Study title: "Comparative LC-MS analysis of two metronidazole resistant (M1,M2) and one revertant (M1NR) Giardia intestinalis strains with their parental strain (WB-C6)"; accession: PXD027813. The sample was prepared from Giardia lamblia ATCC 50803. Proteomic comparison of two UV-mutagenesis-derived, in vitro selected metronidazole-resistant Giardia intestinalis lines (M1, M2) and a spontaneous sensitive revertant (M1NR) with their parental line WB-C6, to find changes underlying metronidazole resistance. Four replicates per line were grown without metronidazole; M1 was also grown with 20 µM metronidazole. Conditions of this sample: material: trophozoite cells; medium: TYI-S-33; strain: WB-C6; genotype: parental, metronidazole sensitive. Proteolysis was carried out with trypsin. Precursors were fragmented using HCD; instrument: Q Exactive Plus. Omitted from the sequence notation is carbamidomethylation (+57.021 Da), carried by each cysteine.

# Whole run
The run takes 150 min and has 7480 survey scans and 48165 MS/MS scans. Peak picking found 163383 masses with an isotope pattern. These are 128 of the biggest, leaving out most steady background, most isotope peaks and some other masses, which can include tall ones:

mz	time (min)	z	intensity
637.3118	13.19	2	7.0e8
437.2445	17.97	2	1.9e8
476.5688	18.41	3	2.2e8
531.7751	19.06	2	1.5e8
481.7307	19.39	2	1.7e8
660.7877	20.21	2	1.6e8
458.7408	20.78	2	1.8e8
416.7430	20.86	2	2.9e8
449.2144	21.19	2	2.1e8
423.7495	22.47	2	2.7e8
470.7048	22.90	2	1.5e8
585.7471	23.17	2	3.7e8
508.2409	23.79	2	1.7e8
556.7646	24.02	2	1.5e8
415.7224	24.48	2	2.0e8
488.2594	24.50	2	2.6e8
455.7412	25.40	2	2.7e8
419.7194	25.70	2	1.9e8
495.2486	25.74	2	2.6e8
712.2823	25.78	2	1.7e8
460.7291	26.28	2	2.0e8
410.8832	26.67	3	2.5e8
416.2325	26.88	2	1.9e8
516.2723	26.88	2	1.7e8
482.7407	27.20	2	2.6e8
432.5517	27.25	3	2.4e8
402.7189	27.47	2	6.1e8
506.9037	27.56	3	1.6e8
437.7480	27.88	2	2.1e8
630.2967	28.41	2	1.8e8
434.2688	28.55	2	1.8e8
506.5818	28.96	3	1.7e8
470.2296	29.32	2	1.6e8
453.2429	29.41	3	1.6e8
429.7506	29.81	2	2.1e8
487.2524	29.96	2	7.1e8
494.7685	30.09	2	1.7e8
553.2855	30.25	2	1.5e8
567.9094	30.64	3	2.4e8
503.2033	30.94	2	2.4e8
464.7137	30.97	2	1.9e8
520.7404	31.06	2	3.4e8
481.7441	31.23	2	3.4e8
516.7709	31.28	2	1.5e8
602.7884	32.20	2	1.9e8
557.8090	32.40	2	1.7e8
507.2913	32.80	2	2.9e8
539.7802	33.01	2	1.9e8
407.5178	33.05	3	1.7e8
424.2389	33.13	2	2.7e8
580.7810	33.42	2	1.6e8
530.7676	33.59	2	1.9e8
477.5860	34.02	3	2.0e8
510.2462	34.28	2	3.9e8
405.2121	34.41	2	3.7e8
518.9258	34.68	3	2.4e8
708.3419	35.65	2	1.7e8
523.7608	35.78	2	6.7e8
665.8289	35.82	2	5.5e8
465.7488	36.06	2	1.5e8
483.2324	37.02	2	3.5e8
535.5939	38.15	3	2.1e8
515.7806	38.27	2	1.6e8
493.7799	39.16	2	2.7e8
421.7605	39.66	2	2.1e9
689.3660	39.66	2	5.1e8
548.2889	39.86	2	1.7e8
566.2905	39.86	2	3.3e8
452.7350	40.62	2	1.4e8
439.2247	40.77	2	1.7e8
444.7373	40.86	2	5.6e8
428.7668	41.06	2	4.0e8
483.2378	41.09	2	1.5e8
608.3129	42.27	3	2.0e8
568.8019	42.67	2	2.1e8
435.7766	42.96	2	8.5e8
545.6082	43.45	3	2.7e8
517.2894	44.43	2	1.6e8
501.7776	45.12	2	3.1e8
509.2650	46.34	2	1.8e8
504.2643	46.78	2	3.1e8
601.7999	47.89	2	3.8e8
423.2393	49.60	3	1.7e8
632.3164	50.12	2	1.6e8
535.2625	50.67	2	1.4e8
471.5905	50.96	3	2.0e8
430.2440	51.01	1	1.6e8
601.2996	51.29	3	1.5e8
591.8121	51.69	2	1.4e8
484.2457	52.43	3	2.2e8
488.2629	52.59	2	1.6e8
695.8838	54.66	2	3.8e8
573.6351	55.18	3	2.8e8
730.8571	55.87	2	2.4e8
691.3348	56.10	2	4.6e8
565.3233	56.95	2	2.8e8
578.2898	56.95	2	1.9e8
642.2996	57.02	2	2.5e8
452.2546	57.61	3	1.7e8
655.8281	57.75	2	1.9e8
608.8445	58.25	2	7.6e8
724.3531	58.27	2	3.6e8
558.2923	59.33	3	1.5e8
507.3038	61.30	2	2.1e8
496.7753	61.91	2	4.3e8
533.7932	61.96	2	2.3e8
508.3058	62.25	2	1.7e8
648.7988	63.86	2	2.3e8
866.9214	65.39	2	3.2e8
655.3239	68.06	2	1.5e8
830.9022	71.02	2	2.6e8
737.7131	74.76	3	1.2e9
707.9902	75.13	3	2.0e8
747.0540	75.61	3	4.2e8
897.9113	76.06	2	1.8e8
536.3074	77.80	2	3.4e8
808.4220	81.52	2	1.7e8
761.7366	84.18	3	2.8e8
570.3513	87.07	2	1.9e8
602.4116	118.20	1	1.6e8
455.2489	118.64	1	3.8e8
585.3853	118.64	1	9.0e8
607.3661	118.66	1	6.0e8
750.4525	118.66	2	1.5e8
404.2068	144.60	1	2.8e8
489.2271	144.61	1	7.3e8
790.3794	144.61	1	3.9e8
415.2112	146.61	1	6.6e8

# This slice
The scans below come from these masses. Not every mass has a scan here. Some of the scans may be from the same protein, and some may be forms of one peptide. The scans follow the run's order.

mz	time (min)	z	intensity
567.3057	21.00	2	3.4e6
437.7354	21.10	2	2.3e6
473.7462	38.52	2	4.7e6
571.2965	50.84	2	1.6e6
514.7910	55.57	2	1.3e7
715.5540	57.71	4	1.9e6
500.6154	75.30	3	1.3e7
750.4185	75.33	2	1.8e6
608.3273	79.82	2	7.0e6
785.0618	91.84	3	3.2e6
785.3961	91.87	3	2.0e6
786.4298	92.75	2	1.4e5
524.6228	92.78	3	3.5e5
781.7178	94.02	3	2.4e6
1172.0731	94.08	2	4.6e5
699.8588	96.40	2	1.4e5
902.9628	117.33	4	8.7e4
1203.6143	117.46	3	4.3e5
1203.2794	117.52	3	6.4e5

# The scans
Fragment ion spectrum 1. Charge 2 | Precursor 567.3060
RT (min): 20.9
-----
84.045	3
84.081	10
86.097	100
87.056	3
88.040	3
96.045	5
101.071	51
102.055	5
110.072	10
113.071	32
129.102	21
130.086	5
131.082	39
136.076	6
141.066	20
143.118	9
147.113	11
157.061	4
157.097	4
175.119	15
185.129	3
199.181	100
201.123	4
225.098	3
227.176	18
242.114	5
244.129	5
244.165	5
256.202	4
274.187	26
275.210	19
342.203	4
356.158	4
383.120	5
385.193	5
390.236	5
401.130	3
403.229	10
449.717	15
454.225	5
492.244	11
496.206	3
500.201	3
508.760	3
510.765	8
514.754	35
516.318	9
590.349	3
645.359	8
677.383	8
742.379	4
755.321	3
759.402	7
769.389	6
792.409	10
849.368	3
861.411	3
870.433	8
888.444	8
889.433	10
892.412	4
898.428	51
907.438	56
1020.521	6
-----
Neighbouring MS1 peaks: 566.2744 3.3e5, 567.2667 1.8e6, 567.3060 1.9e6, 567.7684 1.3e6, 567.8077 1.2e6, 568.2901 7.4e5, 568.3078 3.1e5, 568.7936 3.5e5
Peptide call: LIDDSTVDKK
Estimated confidence: 0.99
Alternative assignments: none
Source protein: Ankyrin repeat protein 3 (GL50803_0061564, A0A644EY11)
Peaks accounted for: 84.081 = imm(K-NH3) | 86.097 = imm(L/I) | 88.040 = imm(D) | 129.102 = y1-H2O | 130.086 = y1-NH3 | 147.113 = y1 | 199.181 = a2 | 201.123 = int. TV | 227.176 = b2 | 244.129 = int. DK | 275.210 = y2 | 342.203 = b3 | 390.236 = y3 | 454.225 = y8++ | 510.765 = y9++ | 590.349 = y5 | 677.383 = y6 | 792.409 = y7 | 889.433 = y8-H2O | 907.438 = y8 | 1020.521 = y9

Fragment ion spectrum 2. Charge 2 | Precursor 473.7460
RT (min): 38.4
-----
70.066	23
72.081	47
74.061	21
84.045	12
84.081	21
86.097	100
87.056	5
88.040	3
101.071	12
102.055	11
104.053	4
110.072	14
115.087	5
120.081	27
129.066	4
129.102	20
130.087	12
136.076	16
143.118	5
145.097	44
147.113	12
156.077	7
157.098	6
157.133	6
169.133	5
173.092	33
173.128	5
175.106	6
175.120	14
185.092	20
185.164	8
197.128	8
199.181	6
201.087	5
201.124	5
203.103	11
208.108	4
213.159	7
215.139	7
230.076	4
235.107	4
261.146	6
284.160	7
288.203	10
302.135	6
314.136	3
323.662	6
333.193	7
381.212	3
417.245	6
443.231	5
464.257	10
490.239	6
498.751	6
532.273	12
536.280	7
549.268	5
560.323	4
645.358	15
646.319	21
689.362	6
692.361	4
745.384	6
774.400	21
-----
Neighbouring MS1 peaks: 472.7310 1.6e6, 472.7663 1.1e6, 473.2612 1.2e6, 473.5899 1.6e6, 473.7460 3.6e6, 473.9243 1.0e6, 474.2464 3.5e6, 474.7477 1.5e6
Peptide call: TAEIDELR
Estimated confidence: 0.99
Alternative assignments: none
Source protein: Ankyrin repeat protein 3 (GL50803_0061564, A0A644EY11)
Peaks accounted for: 74.061 = a1 | 84.045 = imm(E-H2O) | 86.097 = imm(L/I) | 88.040 = imm(D) | 102.055 = imm(E) | 145.097 = a2 | 173.092 = b2 | 175.120 = y1 | 288.203 = y2 | 302.135 = b3 | 417.245 = y3 | 532.273 = y4 | 645.358 = y5 | 774.400 = y6

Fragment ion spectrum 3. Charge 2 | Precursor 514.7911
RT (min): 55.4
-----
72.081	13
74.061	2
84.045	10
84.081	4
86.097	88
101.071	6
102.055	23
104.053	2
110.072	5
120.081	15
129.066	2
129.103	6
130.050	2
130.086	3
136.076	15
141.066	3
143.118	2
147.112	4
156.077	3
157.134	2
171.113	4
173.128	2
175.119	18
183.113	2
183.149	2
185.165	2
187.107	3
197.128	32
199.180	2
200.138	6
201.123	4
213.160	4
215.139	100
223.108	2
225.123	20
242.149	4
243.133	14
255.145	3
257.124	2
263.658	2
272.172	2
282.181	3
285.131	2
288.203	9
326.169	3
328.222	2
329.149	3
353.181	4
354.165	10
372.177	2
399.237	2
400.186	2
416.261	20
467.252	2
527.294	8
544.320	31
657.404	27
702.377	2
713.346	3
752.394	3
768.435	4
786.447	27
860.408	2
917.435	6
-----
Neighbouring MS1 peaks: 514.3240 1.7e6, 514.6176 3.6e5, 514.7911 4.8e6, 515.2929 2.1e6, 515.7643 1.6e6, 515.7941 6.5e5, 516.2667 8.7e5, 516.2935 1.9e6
Peptide call: ELELQQLR
Estimated confidence: 0.99
Alternative assignments: none
Source protein: Ankyrin repeat protein 3 (GL50803_0061564, A0A644EY11)
Peaks accounted for: 84.045 = imm(E-H2O) | 86.097 = imm(L/I) | 101.071 = imm(Q) | 102.055 = a1 | 175.119 = y1 | 215.139 = a2 | 225.123 = b2-H2O | 242.149 = int. LQ | 243.133 = b2 | 257.124 = int. QQ | 288.203 = y2 | 354.165 = b3-H2O | 372.177 = b3 | 399.237 = y3-NH3 | 416.261 = y3 | 467.252 = b4-H2O | 527.294 = y4-NH3 | 544.320 = y4 | 657.404 = y5 | 768.435 = y6-H2O | 786.447 = y6

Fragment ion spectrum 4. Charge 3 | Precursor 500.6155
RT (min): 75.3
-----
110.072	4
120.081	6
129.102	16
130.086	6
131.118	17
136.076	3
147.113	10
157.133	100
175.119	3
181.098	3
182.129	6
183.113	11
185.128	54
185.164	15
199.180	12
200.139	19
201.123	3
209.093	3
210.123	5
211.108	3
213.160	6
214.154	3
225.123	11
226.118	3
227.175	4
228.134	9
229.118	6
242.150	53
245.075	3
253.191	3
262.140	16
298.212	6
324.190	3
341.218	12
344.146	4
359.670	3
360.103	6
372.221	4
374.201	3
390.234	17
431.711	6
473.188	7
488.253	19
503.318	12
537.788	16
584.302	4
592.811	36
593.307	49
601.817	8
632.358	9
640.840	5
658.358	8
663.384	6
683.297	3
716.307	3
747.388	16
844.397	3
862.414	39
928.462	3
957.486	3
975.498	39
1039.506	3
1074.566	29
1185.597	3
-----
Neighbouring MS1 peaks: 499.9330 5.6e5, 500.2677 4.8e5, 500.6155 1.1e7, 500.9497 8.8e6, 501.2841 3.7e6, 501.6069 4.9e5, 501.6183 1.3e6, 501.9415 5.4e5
Peptide call: ALIQVLDDEIKDK
Estimated confidence: 0.99
Alternative assignments: none
Source protein: Ankyrin repeat protein 3 (GL50803_0061564, A0A644EY11)
Peaks accounted for: 129.102 = y1-H2O | 130.086 = y1-NH3 | 147.113 = y1 | 157.133 = a2 | 185.128 = b2 | 185.164 = int. VL-CO | 199.180 = int. LI-CO | 200.139 = int. QV-CO | 201.123 = int. LD-CO | 213.160 = int. VL | 214.154 = int. IQ-CO | 227.175 = int. LI | 228.134 = int. QV | 229.118 = int. LD | 242.150 = int. IQ | 245.075 = int. DE | 262.140 = y2 | 298.212 = b3 | 341.218 = int. IQV | 344.146 = int. LDD | 360.103 = int. DDE | 372.221 = y3-H2O | 374.201 = y6++ | 390.234 = y3 | 431.711 = y7++ | 473.188 = int. LDDE | 488.253 = y8++ | 503.318 = y4 | 537.788 = y9++ | 592.811 = y10-H2O++ | 593.307 = y10-NH3++ | 601.817 = y10++ | 632.358 = y5 | 658.358 = y11++ | 747.388 = y6 | 844.397 = y7-H2O | 862.414 = y7 | 957.486 = y8-H2O | 975.498 = y8 | 1074.566 = y9 | 1185.597 = y10-NH3

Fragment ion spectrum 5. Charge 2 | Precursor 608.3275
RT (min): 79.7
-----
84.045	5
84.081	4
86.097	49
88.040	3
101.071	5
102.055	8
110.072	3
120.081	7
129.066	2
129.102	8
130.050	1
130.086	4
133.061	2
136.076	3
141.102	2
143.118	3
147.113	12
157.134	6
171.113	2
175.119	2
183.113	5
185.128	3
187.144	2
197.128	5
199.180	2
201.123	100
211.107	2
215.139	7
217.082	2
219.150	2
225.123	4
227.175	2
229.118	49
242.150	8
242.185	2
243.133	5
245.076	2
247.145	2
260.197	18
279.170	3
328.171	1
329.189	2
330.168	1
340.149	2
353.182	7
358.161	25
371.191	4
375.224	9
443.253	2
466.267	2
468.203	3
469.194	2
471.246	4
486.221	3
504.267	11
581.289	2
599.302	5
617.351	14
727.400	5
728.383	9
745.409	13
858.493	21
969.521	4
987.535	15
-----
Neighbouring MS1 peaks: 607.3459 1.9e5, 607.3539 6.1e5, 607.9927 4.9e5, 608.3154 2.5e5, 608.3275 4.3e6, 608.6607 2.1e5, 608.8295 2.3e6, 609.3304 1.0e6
Peptide call: DLELQIEDIK
Estimated confidence: 0.99
Alternative assignments: none
Source protein: Ankyrin repeat protein 3 (GL50803_0061564, A0A644EY11)
Peaks accounted for: 84.045 = imm(E-H2O) | 84.081 = imm(K-NH3) | 86.097 = imm(L/I) | 88.040 = a1 | 101.071 = imm(Q) | 102.055 = imm(E) | 129.102 = y1-H2O | 130.086 = y1-NH3 | 147.113 = y1 | 201.123 = a2 | 211.107 = b2-H2O | 215.139 = int. LE-CO | 217.082 = int. ED-CO | 225.123 = int. LE-H2O | 229.118 = b2 | 242.150 = int. LQ | 242.185 = y2-H2O | 243.133 = int. LE | 245.076 = int. ED | 260.197 = y2 | 330.168 = a3 | 340.149 = b3-H2O | 353.182 = int. ELQ-H2O | 358.161 = b3 | 371.191 = int. ELQ | 375.224 = y3 | 443.253 = a4 | 471.246 = b4 | 486.221 = int. QIED | 504.267 = y4 | 581.289 = b5-H2O | 599.302 = b5 | 617.351 = y5 | 727.400 = y6-H2O | 728.383 = y6-NH3 | 745.409 = y6 | 858.493 = y7 | 969.521 = y8-H2O | 987.535 = y8

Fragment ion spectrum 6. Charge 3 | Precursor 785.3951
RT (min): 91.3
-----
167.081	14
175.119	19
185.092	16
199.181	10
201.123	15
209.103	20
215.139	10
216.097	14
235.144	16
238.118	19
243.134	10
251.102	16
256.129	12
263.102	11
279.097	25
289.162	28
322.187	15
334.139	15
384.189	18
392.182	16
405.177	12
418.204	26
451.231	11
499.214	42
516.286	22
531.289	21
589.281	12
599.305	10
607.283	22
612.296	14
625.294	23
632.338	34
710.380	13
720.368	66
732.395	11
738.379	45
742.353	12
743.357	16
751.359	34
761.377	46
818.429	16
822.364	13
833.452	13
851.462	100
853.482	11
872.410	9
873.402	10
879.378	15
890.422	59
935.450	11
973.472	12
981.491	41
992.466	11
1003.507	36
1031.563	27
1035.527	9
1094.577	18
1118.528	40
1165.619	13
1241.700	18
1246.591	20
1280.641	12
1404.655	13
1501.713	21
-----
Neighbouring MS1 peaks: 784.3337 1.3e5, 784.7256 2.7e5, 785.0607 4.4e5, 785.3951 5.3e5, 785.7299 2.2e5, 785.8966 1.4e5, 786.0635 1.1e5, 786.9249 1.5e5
Peptide call: AHIESSILPSAQDLEETLENR at M+2
Estimated confidence: 0.99
Alternative assignments: none
Source protein: Ankyrin repeat protein 3 (GL50803_0061564, A0A644EY11)
Peaks accounted for: 167.081 = int. PS-H2O | 175.119 = y1 | 185.092 = int. PS | 201.123 = int. SI | 209.103 = b2 | 215.139 = int. TL | 238.118 = int. PSA-H2O | 243.134 = int. IE | 256.129 = int. PSA | 289.162 = y2 | 322.187 = b3 | 384.189 = int. PSAQ | 418.204 = y3 | 451.231 = b4 | 499.214 = int. PSAQD | 531.289 = y4 | 607.283 = b6-H2O | 612.296 = int. PSAQDL | 625.294 = b6 | 632.338 = y5 | 710.380 = a7 | 720.368 = b7-H2O | 738.379 = b7 | 742.353 = y13-H2O++ | 751.359 = y13++ | 761.377 = y6 | 833.452 = b8-H2O | 851.462 = b8 | 872.410 = y7-H2O | 873.402 = y7-NH3 | 890.422 = y7 | 1003.507 = y8 | 1118.528 = y9 | 1246.591 = y10 | 1404.655 = y12 | 1501.713 = y13

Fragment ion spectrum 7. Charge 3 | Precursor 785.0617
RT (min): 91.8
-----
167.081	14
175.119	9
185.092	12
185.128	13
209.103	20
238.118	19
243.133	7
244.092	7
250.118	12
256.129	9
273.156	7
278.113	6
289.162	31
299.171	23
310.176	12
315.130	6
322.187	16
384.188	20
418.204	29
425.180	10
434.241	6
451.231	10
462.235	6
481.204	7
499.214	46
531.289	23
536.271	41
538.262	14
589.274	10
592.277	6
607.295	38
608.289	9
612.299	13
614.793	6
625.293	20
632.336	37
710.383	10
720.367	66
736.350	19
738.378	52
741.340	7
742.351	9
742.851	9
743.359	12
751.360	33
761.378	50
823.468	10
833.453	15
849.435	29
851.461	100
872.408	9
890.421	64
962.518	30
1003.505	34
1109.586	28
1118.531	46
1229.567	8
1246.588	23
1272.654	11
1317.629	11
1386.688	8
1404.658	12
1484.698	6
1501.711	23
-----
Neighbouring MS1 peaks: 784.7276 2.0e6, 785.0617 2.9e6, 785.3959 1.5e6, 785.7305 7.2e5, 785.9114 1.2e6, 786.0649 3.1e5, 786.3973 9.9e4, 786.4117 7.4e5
Peptide call: AHIESSILPSAQDLEETLENR at M+1
Estimated confidence: 0.99
Alternative assignments: none
Source protein: Ankyrin repeat protein 3 (GL50803_0061564, A0A644EY11)
Peaks accounted for: 167.081 = int. PS-H2O | 175.119 = y1 | 185.092 = int. PS | 209.103 = b2 | 238.118 = int. PSA-H2O | 243.133 = int. IE | 244.092 = int. QD | 256.129 = int. PSA | 289.162 = y2 | 315.130 = int. AQD | 322.187 = b3 | 384.188 = int. PSAQ | 418.204 = y3 | 451.231 = b4 | 499.214 = int. PSAQD | 531.289 = y4 | 538.262 = b5 | 612.299 = int. PSAQDL | 614.793 = y10-H2O++ | 625.293 = b6 | 632.336 = y5 | 710.383 = a7 | 720.367 = b7-H2O | 738.378 = b7 | 742.351 = y13-H2O++ | 742.851 = y13-NH3++ | 743.359 = y13-NH3++ isotope | 751.360 = y13++ | 761.378 = y6 | 823.468 = a8 | 833.453 = b8-H2O | 851.461 = b8 | 872.408 = y7-H2O | 890.421 = y7 | 1003.505 = y8 | 1118.531 = y9 | 1229.567 = y10-NH3 | 1246.588 = y10 | 1317.629 = y11 | 1404.658 = y12 | 1484.698 = y13-NH3 | 1501.711 = y13

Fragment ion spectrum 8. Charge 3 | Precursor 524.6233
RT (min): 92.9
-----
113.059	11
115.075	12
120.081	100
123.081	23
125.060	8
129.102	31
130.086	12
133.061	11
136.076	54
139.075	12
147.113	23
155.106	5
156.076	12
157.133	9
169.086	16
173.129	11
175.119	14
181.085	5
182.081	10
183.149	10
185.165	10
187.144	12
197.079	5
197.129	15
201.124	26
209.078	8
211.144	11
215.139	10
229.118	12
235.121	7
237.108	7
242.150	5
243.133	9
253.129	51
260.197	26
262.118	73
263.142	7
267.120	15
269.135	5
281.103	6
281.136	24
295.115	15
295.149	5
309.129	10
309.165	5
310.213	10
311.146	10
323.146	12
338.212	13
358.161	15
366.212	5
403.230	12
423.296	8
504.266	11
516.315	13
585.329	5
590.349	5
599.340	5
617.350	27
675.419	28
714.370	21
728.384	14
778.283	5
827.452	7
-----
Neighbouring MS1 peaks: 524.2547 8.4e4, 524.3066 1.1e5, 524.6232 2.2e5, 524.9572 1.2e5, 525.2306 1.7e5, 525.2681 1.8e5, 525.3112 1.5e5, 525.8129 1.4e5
Against scan 5, the neutral mass is about 356.21 Da heavier. Shared peaks include that scan's b2, y1, y2, y4 and y5. Moved by the same mass: that scan's b3 to 714.370 (b6 here), b4 to 827.452 (b7 here).
Peptide call: DLKDLELQIEDIK
Estimated confidence: 0.99
Alternative assignments: none
Source protein: Ankyrin repeat protein 3 (GL50803_0061564, A0A644EY11)
Peaks accounted for: 129.102 = y1-H2O | 130.086 = y1-NH3 | 147.113 = y1 | 201.124 = a2 | 229.118 = b2 | 260.197 = y2 | 504.266 = y4 | 585.329 = b5 | 599.340 = y5-H2O | 617.350 = y5 | 714.370 = b6 | 728.384 = y6-NH3 | 827.452 = b7

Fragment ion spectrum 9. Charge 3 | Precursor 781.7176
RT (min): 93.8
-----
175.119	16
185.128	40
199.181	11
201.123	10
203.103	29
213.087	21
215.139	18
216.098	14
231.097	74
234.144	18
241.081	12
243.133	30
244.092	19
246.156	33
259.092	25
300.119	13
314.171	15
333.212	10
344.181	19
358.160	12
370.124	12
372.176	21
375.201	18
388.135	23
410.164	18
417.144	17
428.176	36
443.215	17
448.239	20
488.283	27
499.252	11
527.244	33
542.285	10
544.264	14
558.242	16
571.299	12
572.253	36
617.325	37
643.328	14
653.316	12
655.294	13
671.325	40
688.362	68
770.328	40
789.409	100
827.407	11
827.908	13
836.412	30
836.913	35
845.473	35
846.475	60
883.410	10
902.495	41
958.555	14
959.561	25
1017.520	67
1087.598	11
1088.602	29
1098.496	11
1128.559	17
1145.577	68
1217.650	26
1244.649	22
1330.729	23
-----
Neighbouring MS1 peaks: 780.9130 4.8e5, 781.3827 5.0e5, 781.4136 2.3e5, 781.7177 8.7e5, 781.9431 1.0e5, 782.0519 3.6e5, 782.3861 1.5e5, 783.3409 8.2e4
Peptide call: ALEEEVPDSQVQDLTAELEAR at M+1
Estimated confidence: 0.99
Alternative assignments: none
Source protein: Ankyrin repeat protein 3 (GL50803_0061564, A0A644EY11)
Peaks accounted for: 175.119 = y1 | 185.128 = b2 | 213.087 = int. PD | 215.139 = int. LT | 216.098 = int. SQ | 231.097 = int. EE-CO | 241.081 = int. EE-H2O | 243.133 = int. LE | 244.092 = int. QD | 246.156 = y2 | 259.092 = int. EE | 300.119 = int. PDS | 314.171 = b3 | 358.160 = int. EEV | 370.124 = int. EEE-H2O | 372.176 = int. LEE | 375.201 = y3 | 388.135 = int. EEE | 428.176 = int. PDSQ | 443.215 = b4 | 488.283 = y4 | 527.244 = int. PDSQV | 544.264 = a5 | 572.253 = b5 | 617.325 = y5 | 643.328 = a6 | 653.316 = b6-H2O | 671.325 = b6 | 688.362 = y6 | 789.409 = y7 | 827.407 = y15-H2O++ | 827.908 = y15-H2O++ isotope | 836.412 = y15++ | 836.913 = y15++ isotope | 883.410 = b8 | 902.495 = y8 | 1017.520 = y9 | 1098.496 = b10 | 1128.559 = y10-NH3 | 1145.577 = y10 | 1244.649 = y11

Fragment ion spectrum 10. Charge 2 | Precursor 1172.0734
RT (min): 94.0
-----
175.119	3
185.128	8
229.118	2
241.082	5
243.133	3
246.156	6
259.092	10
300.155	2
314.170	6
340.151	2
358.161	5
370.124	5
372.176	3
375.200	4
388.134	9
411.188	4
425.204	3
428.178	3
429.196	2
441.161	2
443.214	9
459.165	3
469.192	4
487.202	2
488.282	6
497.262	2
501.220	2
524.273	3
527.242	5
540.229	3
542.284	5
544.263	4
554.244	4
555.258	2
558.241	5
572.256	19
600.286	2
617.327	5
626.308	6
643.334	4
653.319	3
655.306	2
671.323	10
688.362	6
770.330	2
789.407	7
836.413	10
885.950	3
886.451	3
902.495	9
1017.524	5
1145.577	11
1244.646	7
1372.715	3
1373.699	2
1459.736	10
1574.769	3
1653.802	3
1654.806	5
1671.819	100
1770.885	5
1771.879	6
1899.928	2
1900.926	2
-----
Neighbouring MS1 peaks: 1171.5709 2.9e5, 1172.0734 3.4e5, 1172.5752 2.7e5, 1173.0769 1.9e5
Peptide call: ALEEEVPDSQVQDLTAELEAR at M+1
Estimated confidence: 0.99
Alternative assignments: none
Source protein: Ankyrin repeat protein 3 (GL50803_0061564, A0A644EY11)
Peaks accounted for: 175.119 = y1 | 185.128 = b2 | 229.118 = int. EV | 241.082 = int. EE-H2O | 243.133 = int. LE | 246.156 = y2 | 259.092 = int. EE | 314.170 = b3 | 340.151 = int. EEV-H2O | 358.161 = int. EEV | 370.124 = int. EEE-H2O | 372.176 = int. LEE | 375.200 = y3 | 388.134 = int. EEE | 425.204 = b4-H2O | 428.178 = int. PDSQ | 443.214 = b4 | 487.202 = int. EEEV | 488.282 = y4 | 501.220 = int. LEEE | 527.242 = int. PDSQV | 544.263 = a5 | 554.244 = b5-H2O | 572.256 = b5 | 617.327 = y5 | 643.334 = a6 | 653.319 = b6-H2O | 655.306 = int. PDSQVQ | 671.323 = b6 | 688.362 = y6 | 789.407 = y7 | 836.413 = y15++ | 885.950 = y16++ | 886.451 = y16++ isotope | 902.495 = y8 | 1017.524 = y9 | 1145.577 = y10 | 1244.646 = y11 | 1372.715 = y12 | 1459.736 = y13 | 1574.769 = y14 | 1653.802 = y15-H2O | 1654.806 = y15-H2O isotope | 1671.819 = y15 | 1770.885 = y16 | 1771.879 = y16 isotope | 1899.928 = y17 | 1900.926 = y17 isotope

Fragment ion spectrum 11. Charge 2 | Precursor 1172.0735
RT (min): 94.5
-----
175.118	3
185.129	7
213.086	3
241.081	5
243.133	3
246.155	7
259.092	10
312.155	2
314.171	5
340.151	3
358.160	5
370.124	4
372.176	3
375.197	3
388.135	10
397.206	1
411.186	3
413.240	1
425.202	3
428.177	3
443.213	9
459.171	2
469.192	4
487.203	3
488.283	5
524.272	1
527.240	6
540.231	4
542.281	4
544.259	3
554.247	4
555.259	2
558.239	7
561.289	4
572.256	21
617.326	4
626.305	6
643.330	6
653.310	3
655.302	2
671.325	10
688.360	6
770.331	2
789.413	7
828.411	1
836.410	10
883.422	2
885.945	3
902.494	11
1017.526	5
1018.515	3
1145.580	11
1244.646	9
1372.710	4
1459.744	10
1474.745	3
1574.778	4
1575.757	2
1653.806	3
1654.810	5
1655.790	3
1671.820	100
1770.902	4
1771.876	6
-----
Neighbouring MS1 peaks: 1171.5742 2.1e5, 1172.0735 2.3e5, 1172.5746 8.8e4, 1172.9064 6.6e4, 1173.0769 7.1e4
Peptide call: ALEEEVPDSQVQDLTAELEAR at M+1
Estimated confidence: 0.99
Alternative assignments: none
Source protein: Ankyrin repeat protein 3 (GL50803_0061564, A0A644EY11)
Peaks accounted for: 175.118 = y1 | 185.129 = b2 | 213.086 = int. PD | 241.081 = int. EE-H2O | 243.133 = int. LE | 246.155 = y2 | 259.092 = int. EE | 312.155 = int. VPD | 314.171 = b3 | 340.151 = int. EEV-H2O | 358.160 = int. EEV | 370.124 = int. EEE-H2O | 372.176 = int. LEE | 375.197 = y3 | 388.135 = int. EEE | 425.202 = b4-H2O | 428.177 = int. PDSQ | 443.213 = b4 | 487.203 = int. EEEV | 488.283 = y4 | 544.259 = a5 | 554.247 = b5-H2O | 572.256 = b5 | 617.326 = y5 | 643.330 = a6 | 653.310 = b6-H2O | 655.302 = int. PDSQVQ | 671.325 = b6 | 688.360 = y6 | 789.413 = y7 | 836.410 = y15++ | 885.945 = y16++ | 902.494 = y8 | 1017.526 = y9 | 1145.580 = y10 | 1244.646 = y11 | 1372.710 = y12 | 1459.744 = y13 | 1574.778 = y14 | 1653.806 = y15-H2O | 1654.810 = y15-H2O isotope | 1671.820 = y15 | 1770.902 = y16

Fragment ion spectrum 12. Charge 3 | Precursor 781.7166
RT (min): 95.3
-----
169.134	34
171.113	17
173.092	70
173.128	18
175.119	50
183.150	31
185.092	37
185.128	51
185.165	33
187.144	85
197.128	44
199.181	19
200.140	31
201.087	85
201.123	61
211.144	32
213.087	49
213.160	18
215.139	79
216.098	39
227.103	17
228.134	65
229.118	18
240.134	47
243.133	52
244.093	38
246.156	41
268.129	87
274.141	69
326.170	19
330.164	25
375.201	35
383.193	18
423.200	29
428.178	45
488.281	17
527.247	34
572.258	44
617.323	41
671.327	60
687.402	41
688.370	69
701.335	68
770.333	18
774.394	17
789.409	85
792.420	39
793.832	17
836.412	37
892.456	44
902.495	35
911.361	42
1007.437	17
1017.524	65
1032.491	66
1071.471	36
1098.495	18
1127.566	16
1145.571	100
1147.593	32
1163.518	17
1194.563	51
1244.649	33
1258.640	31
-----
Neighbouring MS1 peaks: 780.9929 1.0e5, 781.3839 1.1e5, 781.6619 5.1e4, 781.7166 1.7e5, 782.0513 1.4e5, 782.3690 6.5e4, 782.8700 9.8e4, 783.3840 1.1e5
Peptide call: ALEEEVPDSQVQDLTAELEAR at M+1
Estimated confidence: 0.99
Alternative assignments: none
Source protein: Ankyrin repeat protein 3 (GL50803_0061564, A0A644EY11)
Peaks accounted for: 175.119 = y1 | 185.128 = b2 | 246.156 = y2 | 326.170 = int. EVP | 330.164 = int. DLT | 375.201 = y3 | 428.178 = int. PDSQ | 488.281 = y4 | 527.247 = int. PDSQV | 572.258 = b5 | 617.323 = y5 | 671.327 = b6 | 688.370 = y6 | 789.409 = y7 | 836.412 = y15++ | 902.495 = y8 | 1017.524 = y9 | 1098.495 = b10 | 1127.566 = y10-H2O | 1145.571 = y10 | 1244.649 = y11

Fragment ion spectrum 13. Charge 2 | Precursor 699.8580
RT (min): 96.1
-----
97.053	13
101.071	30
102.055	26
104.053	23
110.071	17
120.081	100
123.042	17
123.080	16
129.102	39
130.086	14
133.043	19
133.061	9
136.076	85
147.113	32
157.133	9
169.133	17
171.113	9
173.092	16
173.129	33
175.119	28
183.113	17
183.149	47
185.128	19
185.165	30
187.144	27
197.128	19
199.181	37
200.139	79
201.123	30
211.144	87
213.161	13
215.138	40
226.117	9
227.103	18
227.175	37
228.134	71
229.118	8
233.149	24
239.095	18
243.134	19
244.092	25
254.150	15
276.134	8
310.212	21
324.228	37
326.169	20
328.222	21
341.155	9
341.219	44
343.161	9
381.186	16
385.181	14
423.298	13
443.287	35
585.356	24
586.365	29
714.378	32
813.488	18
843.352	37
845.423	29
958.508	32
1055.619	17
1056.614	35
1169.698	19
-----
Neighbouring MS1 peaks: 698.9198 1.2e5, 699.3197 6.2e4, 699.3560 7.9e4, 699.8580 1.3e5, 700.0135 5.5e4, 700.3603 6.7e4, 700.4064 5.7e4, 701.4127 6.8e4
Peptide call: DQAAEDNVIPLIT
Estimated confidence: 0.60
Alternative assignments: none
Source protein: Ankyrin repeat protein 3 (GL50803_0061564, A0A644EY11), if the peptide is right
Peaks accounted for: 101.071 = imm(Q) | 102.055 = y1-H2O | 215.138 = y2-H2O | 233.149 = y2 | 244.092 = b2 | 328.222 = y3-H2O | 443.287 = y4 | 843.352 = b8

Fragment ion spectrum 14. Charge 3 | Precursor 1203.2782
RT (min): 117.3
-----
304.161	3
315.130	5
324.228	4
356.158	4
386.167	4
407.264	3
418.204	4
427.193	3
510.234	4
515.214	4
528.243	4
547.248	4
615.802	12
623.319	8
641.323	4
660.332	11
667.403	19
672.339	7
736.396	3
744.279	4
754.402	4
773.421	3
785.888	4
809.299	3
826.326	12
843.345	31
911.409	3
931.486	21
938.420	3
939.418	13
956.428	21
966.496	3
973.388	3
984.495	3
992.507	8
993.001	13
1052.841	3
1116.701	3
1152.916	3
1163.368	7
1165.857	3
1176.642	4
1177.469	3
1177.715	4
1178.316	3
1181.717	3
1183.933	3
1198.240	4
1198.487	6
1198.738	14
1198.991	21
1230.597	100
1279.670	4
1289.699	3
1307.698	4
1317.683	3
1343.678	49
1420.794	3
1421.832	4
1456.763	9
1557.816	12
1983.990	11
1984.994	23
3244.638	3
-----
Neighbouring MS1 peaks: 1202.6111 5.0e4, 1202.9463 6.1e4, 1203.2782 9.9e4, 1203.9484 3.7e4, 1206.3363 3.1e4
Peptide call: DQAAEDNVIPLITLEPSGNATILPSDGTILENER at M+2
Estimated confidence: 0.95
Alternative assignments: none
Source protein: Ankyrin repeat protein 3 (GL50803_0061564, A0A644EY11)
Peaks accounted for: 304.161 = y2 | 315.130 = b3 | 324.228 = int. IPL | 356.158 = int. PSGN | 386.167 = b4 | 418.204 = y3 | 427.193 = int. PSGNA | 515.214 = b5 | 528.243 = int. PSGNAT | 547.248 = y4 | 615.802 = y11++ | 660.332 = y5 | 667.403 = int. PLITLE | 672.339 = y12++ | 744.279 = b7 | 773.421 = y6 | 826.326 = b8-NH3 | 843.345 = b8 | 931.486 = y8 | 938.420 = b9-H2O | 939.418 = b9-NH3 | 956.428 = b9 | 992.507 = y19++ | 993.001 = y19++ isotope | 1230.597 = y11 | 1279.670 = b12 | 1343.678 = y12 | 1456.763 = y13 | 1557.816 = y14 | 1983.990 = y19 | 1984.994 = y19 isotope

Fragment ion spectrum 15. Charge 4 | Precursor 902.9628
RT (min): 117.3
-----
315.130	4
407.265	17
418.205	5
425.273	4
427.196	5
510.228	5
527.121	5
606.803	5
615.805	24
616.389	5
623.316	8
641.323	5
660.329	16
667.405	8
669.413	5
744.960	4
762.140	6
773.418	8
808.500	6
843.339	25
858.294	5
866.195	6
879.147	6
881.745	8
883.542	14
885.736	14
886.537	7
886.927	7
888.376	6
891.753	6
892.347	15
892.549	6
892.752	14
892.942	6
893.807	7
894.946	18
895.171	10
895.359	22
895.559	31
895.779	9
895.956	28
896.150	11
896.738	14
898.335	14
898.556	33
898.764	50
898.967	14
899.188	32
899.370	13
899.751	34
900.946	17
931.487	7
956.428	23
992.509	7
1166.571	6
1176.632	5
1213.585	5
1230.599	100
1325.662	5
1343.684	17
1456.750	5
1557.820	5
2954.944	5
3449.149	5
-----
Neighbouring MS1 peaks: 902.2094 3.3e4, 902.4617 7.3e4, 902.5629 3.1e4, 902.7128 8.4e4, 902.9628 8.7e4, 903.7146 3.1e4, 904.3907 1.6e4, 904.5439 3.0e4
Peptide call: DQAAEDNVIPLITLEPSGNATILPSDGTILENER at M+3
Estimated confidence: 0.90
Alternative assignments: none
Source protein: Ankyrin repeat protein 3 (GL50803_0061564, A0A644EY11)
Peaks accounted for: 315.130 = b3 | 418.205 = y3 | 427.196 = int. PSGNA | 606.803 = y11-H2O++ | 615.805 = y11++ | 660.329 = y5 | 667.405 = int. PLITLE | 773.418 = y6 | 843.339 = b8 | 931.487 = y8 | 956.428 = b9 | 992.509 = y19++ | 1166.571 = b11 | 1213.585 = y11-NH3 | 1230.599 = y11 | 1325.662 = y12-H2O | 1343.684 = y12 | 1456.750 = y13 | 1557.820 = y14

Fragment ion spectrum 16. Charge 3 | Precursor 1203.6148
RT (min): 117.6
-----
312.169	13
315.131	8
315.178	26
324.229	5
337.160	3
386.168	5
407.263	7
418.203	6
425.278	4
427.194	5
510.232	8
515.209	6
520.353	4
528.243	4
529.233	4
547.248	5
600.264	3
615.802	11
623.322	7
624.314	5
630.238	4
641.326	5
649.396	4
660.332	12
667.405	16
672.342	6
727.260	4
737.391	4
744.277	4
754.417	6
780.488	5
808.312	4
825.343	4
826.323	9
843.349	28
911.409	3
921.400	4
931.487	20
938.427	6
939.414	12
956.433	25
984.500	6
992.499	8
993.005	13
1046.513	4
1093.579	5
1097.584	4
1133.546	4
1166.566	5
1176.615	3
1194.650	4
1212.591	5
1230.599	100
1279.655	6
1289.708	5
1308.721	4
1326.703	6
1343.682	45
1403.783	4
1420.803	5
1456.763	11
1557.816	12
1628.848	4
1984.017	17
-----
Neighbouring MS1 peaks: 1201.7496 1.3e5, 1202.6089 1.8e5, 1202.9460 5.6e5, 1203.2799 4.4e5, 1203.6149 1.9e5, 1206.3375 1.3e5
Peptide call: DQAAEDNVIPLITLEPSGNATILPSDGTILENER at M+3
Estimated confidence: 0.99
Alternative assignments: none
Source protein: Ankyrin repeat protein 3 (GL50803_0061564, A0A644EY11)
Peaks accounted for: 315.131 = b3 | 324.229 = int. IPL | 386.168 = b4 | 418.203 = y3 | 425.278 = int. PLIT | 427.194 = int. PSGNA | 515.209 = b5 | 528.243 = int. PSGNAT | 529.233 = y4-H2O | 547.248 = y4 | 615.802 = y11++ | 630.238 = b6 | 660.332 = y5 | 667.405 = int. PLITLE | 672.342 = y12++ | 727.260 = b7-NH3 | 744.277 = b7 | 825.343 = b8-H2O | 826.323 = b8-NH3 | 843.349 = b8 | 931.487 = y8 | 938.427 = b9-H2O | 939.414 = b9-NH3 | 956.433 = b9 | 992.499 = y19++ | 993.005 = y19++ isotope | 1046.513 = y9 | 1133.546 = y10 | 1166.566 = b11 | 1212.591 = y11-H2O | 1230.599 = y11 | 1279.655 = b12 | 1343.682 = y12 | 1456.763 = y13 | 1557.816 = y14 | 1628.848 = y15 | 1984.017 = y19

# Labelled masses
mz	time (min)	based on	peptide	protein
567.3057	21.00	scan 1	LIDDSTVDKK	Ankyrin repeat protein 3 (A0A644EY11)
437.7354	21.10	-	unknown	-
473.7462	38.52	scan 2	TAEIDELR	Ankyrin repeat protein 3 (A0A644EY11)
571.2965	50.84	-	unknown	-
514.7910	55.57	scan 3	ELELQQLR	Ankyrin repeat protein 3 (A0A644EY11)
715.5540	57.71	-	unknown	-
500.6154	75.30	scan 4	ALIQVLDDEIKDK	Ankyrin repeat protein 3 (A0A644EY11)
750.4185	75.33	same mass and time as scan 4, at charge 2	ALIQVLDDEIKDK	Ankyrin repeat protein 3 (A0A644EY11)
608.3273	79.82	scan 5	DLELQIEDIK	Ankyrin repeat protein 3 (A0A644EY11)
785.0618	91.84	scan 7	AHIESSILPSAQDLEETLENR at M+1	Ankyrin repeat protein 3 (A0A644EY11)
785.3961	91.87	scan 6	AHIESSILPSAQDLEETLENR at M+2	Ankyrin repeat protein 3 (A0A644EY11)
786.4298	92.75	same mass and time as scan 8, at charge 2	DLKDLELQIEDIK	Ankyrin repeat protein 3 (A0A644EY11)
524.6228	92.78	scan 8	DLKDLELQIEDIK	Ankyrin repeat protein 3 (A0A644EY11)
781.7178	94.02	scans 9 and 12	ALEEEVPDSQVQDLTAELEAR at M+1	Ankyrin repeat protein 3 (A0A644EY11)
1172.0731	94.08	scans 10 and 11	ALEEEVPDSQVQDLTAELEAR at M+1	Ankyrin repeat protein 3 (A0A644EY11)
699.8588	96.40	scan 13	DQAAEDNVIPLIT (uncertain)	Ankyrin repeat protein 3 (A0A644EY11), if the peptide is right
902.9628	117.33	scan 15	DQAAEDNVIPLITLEPSGNATILPSDGTILENER at M+3	Ankyrin repeat protein 3 (A0A644EY11)
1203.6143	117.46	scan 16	DQAAEDNVIPLITLEPSGNATILPSDGTILENER at M+3	Ankyrin repeat protein 3 (A0A644EY11)
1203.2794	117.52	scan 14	DQAAEDNVIPLITLEPSGNATILPSDGTILENER at M+2	Ankyrin repeat protein 3 (A0A644EY11)

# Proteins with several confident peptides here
- Scans 1, 2, 3, 4, 5, 6, 7, 8, 9, 10, 11, 12, 14, 15 and 16: 9 peptides of Ankyrin repeat protein 3 (GL50803_0061564, A0A644EY11). These scans cover residues 1131-1151, 1153-1165, 1168-1180, 1206-1247, 1413-1441 and 1443-1452 of its 1832 residues. Scan 13 may belong here too.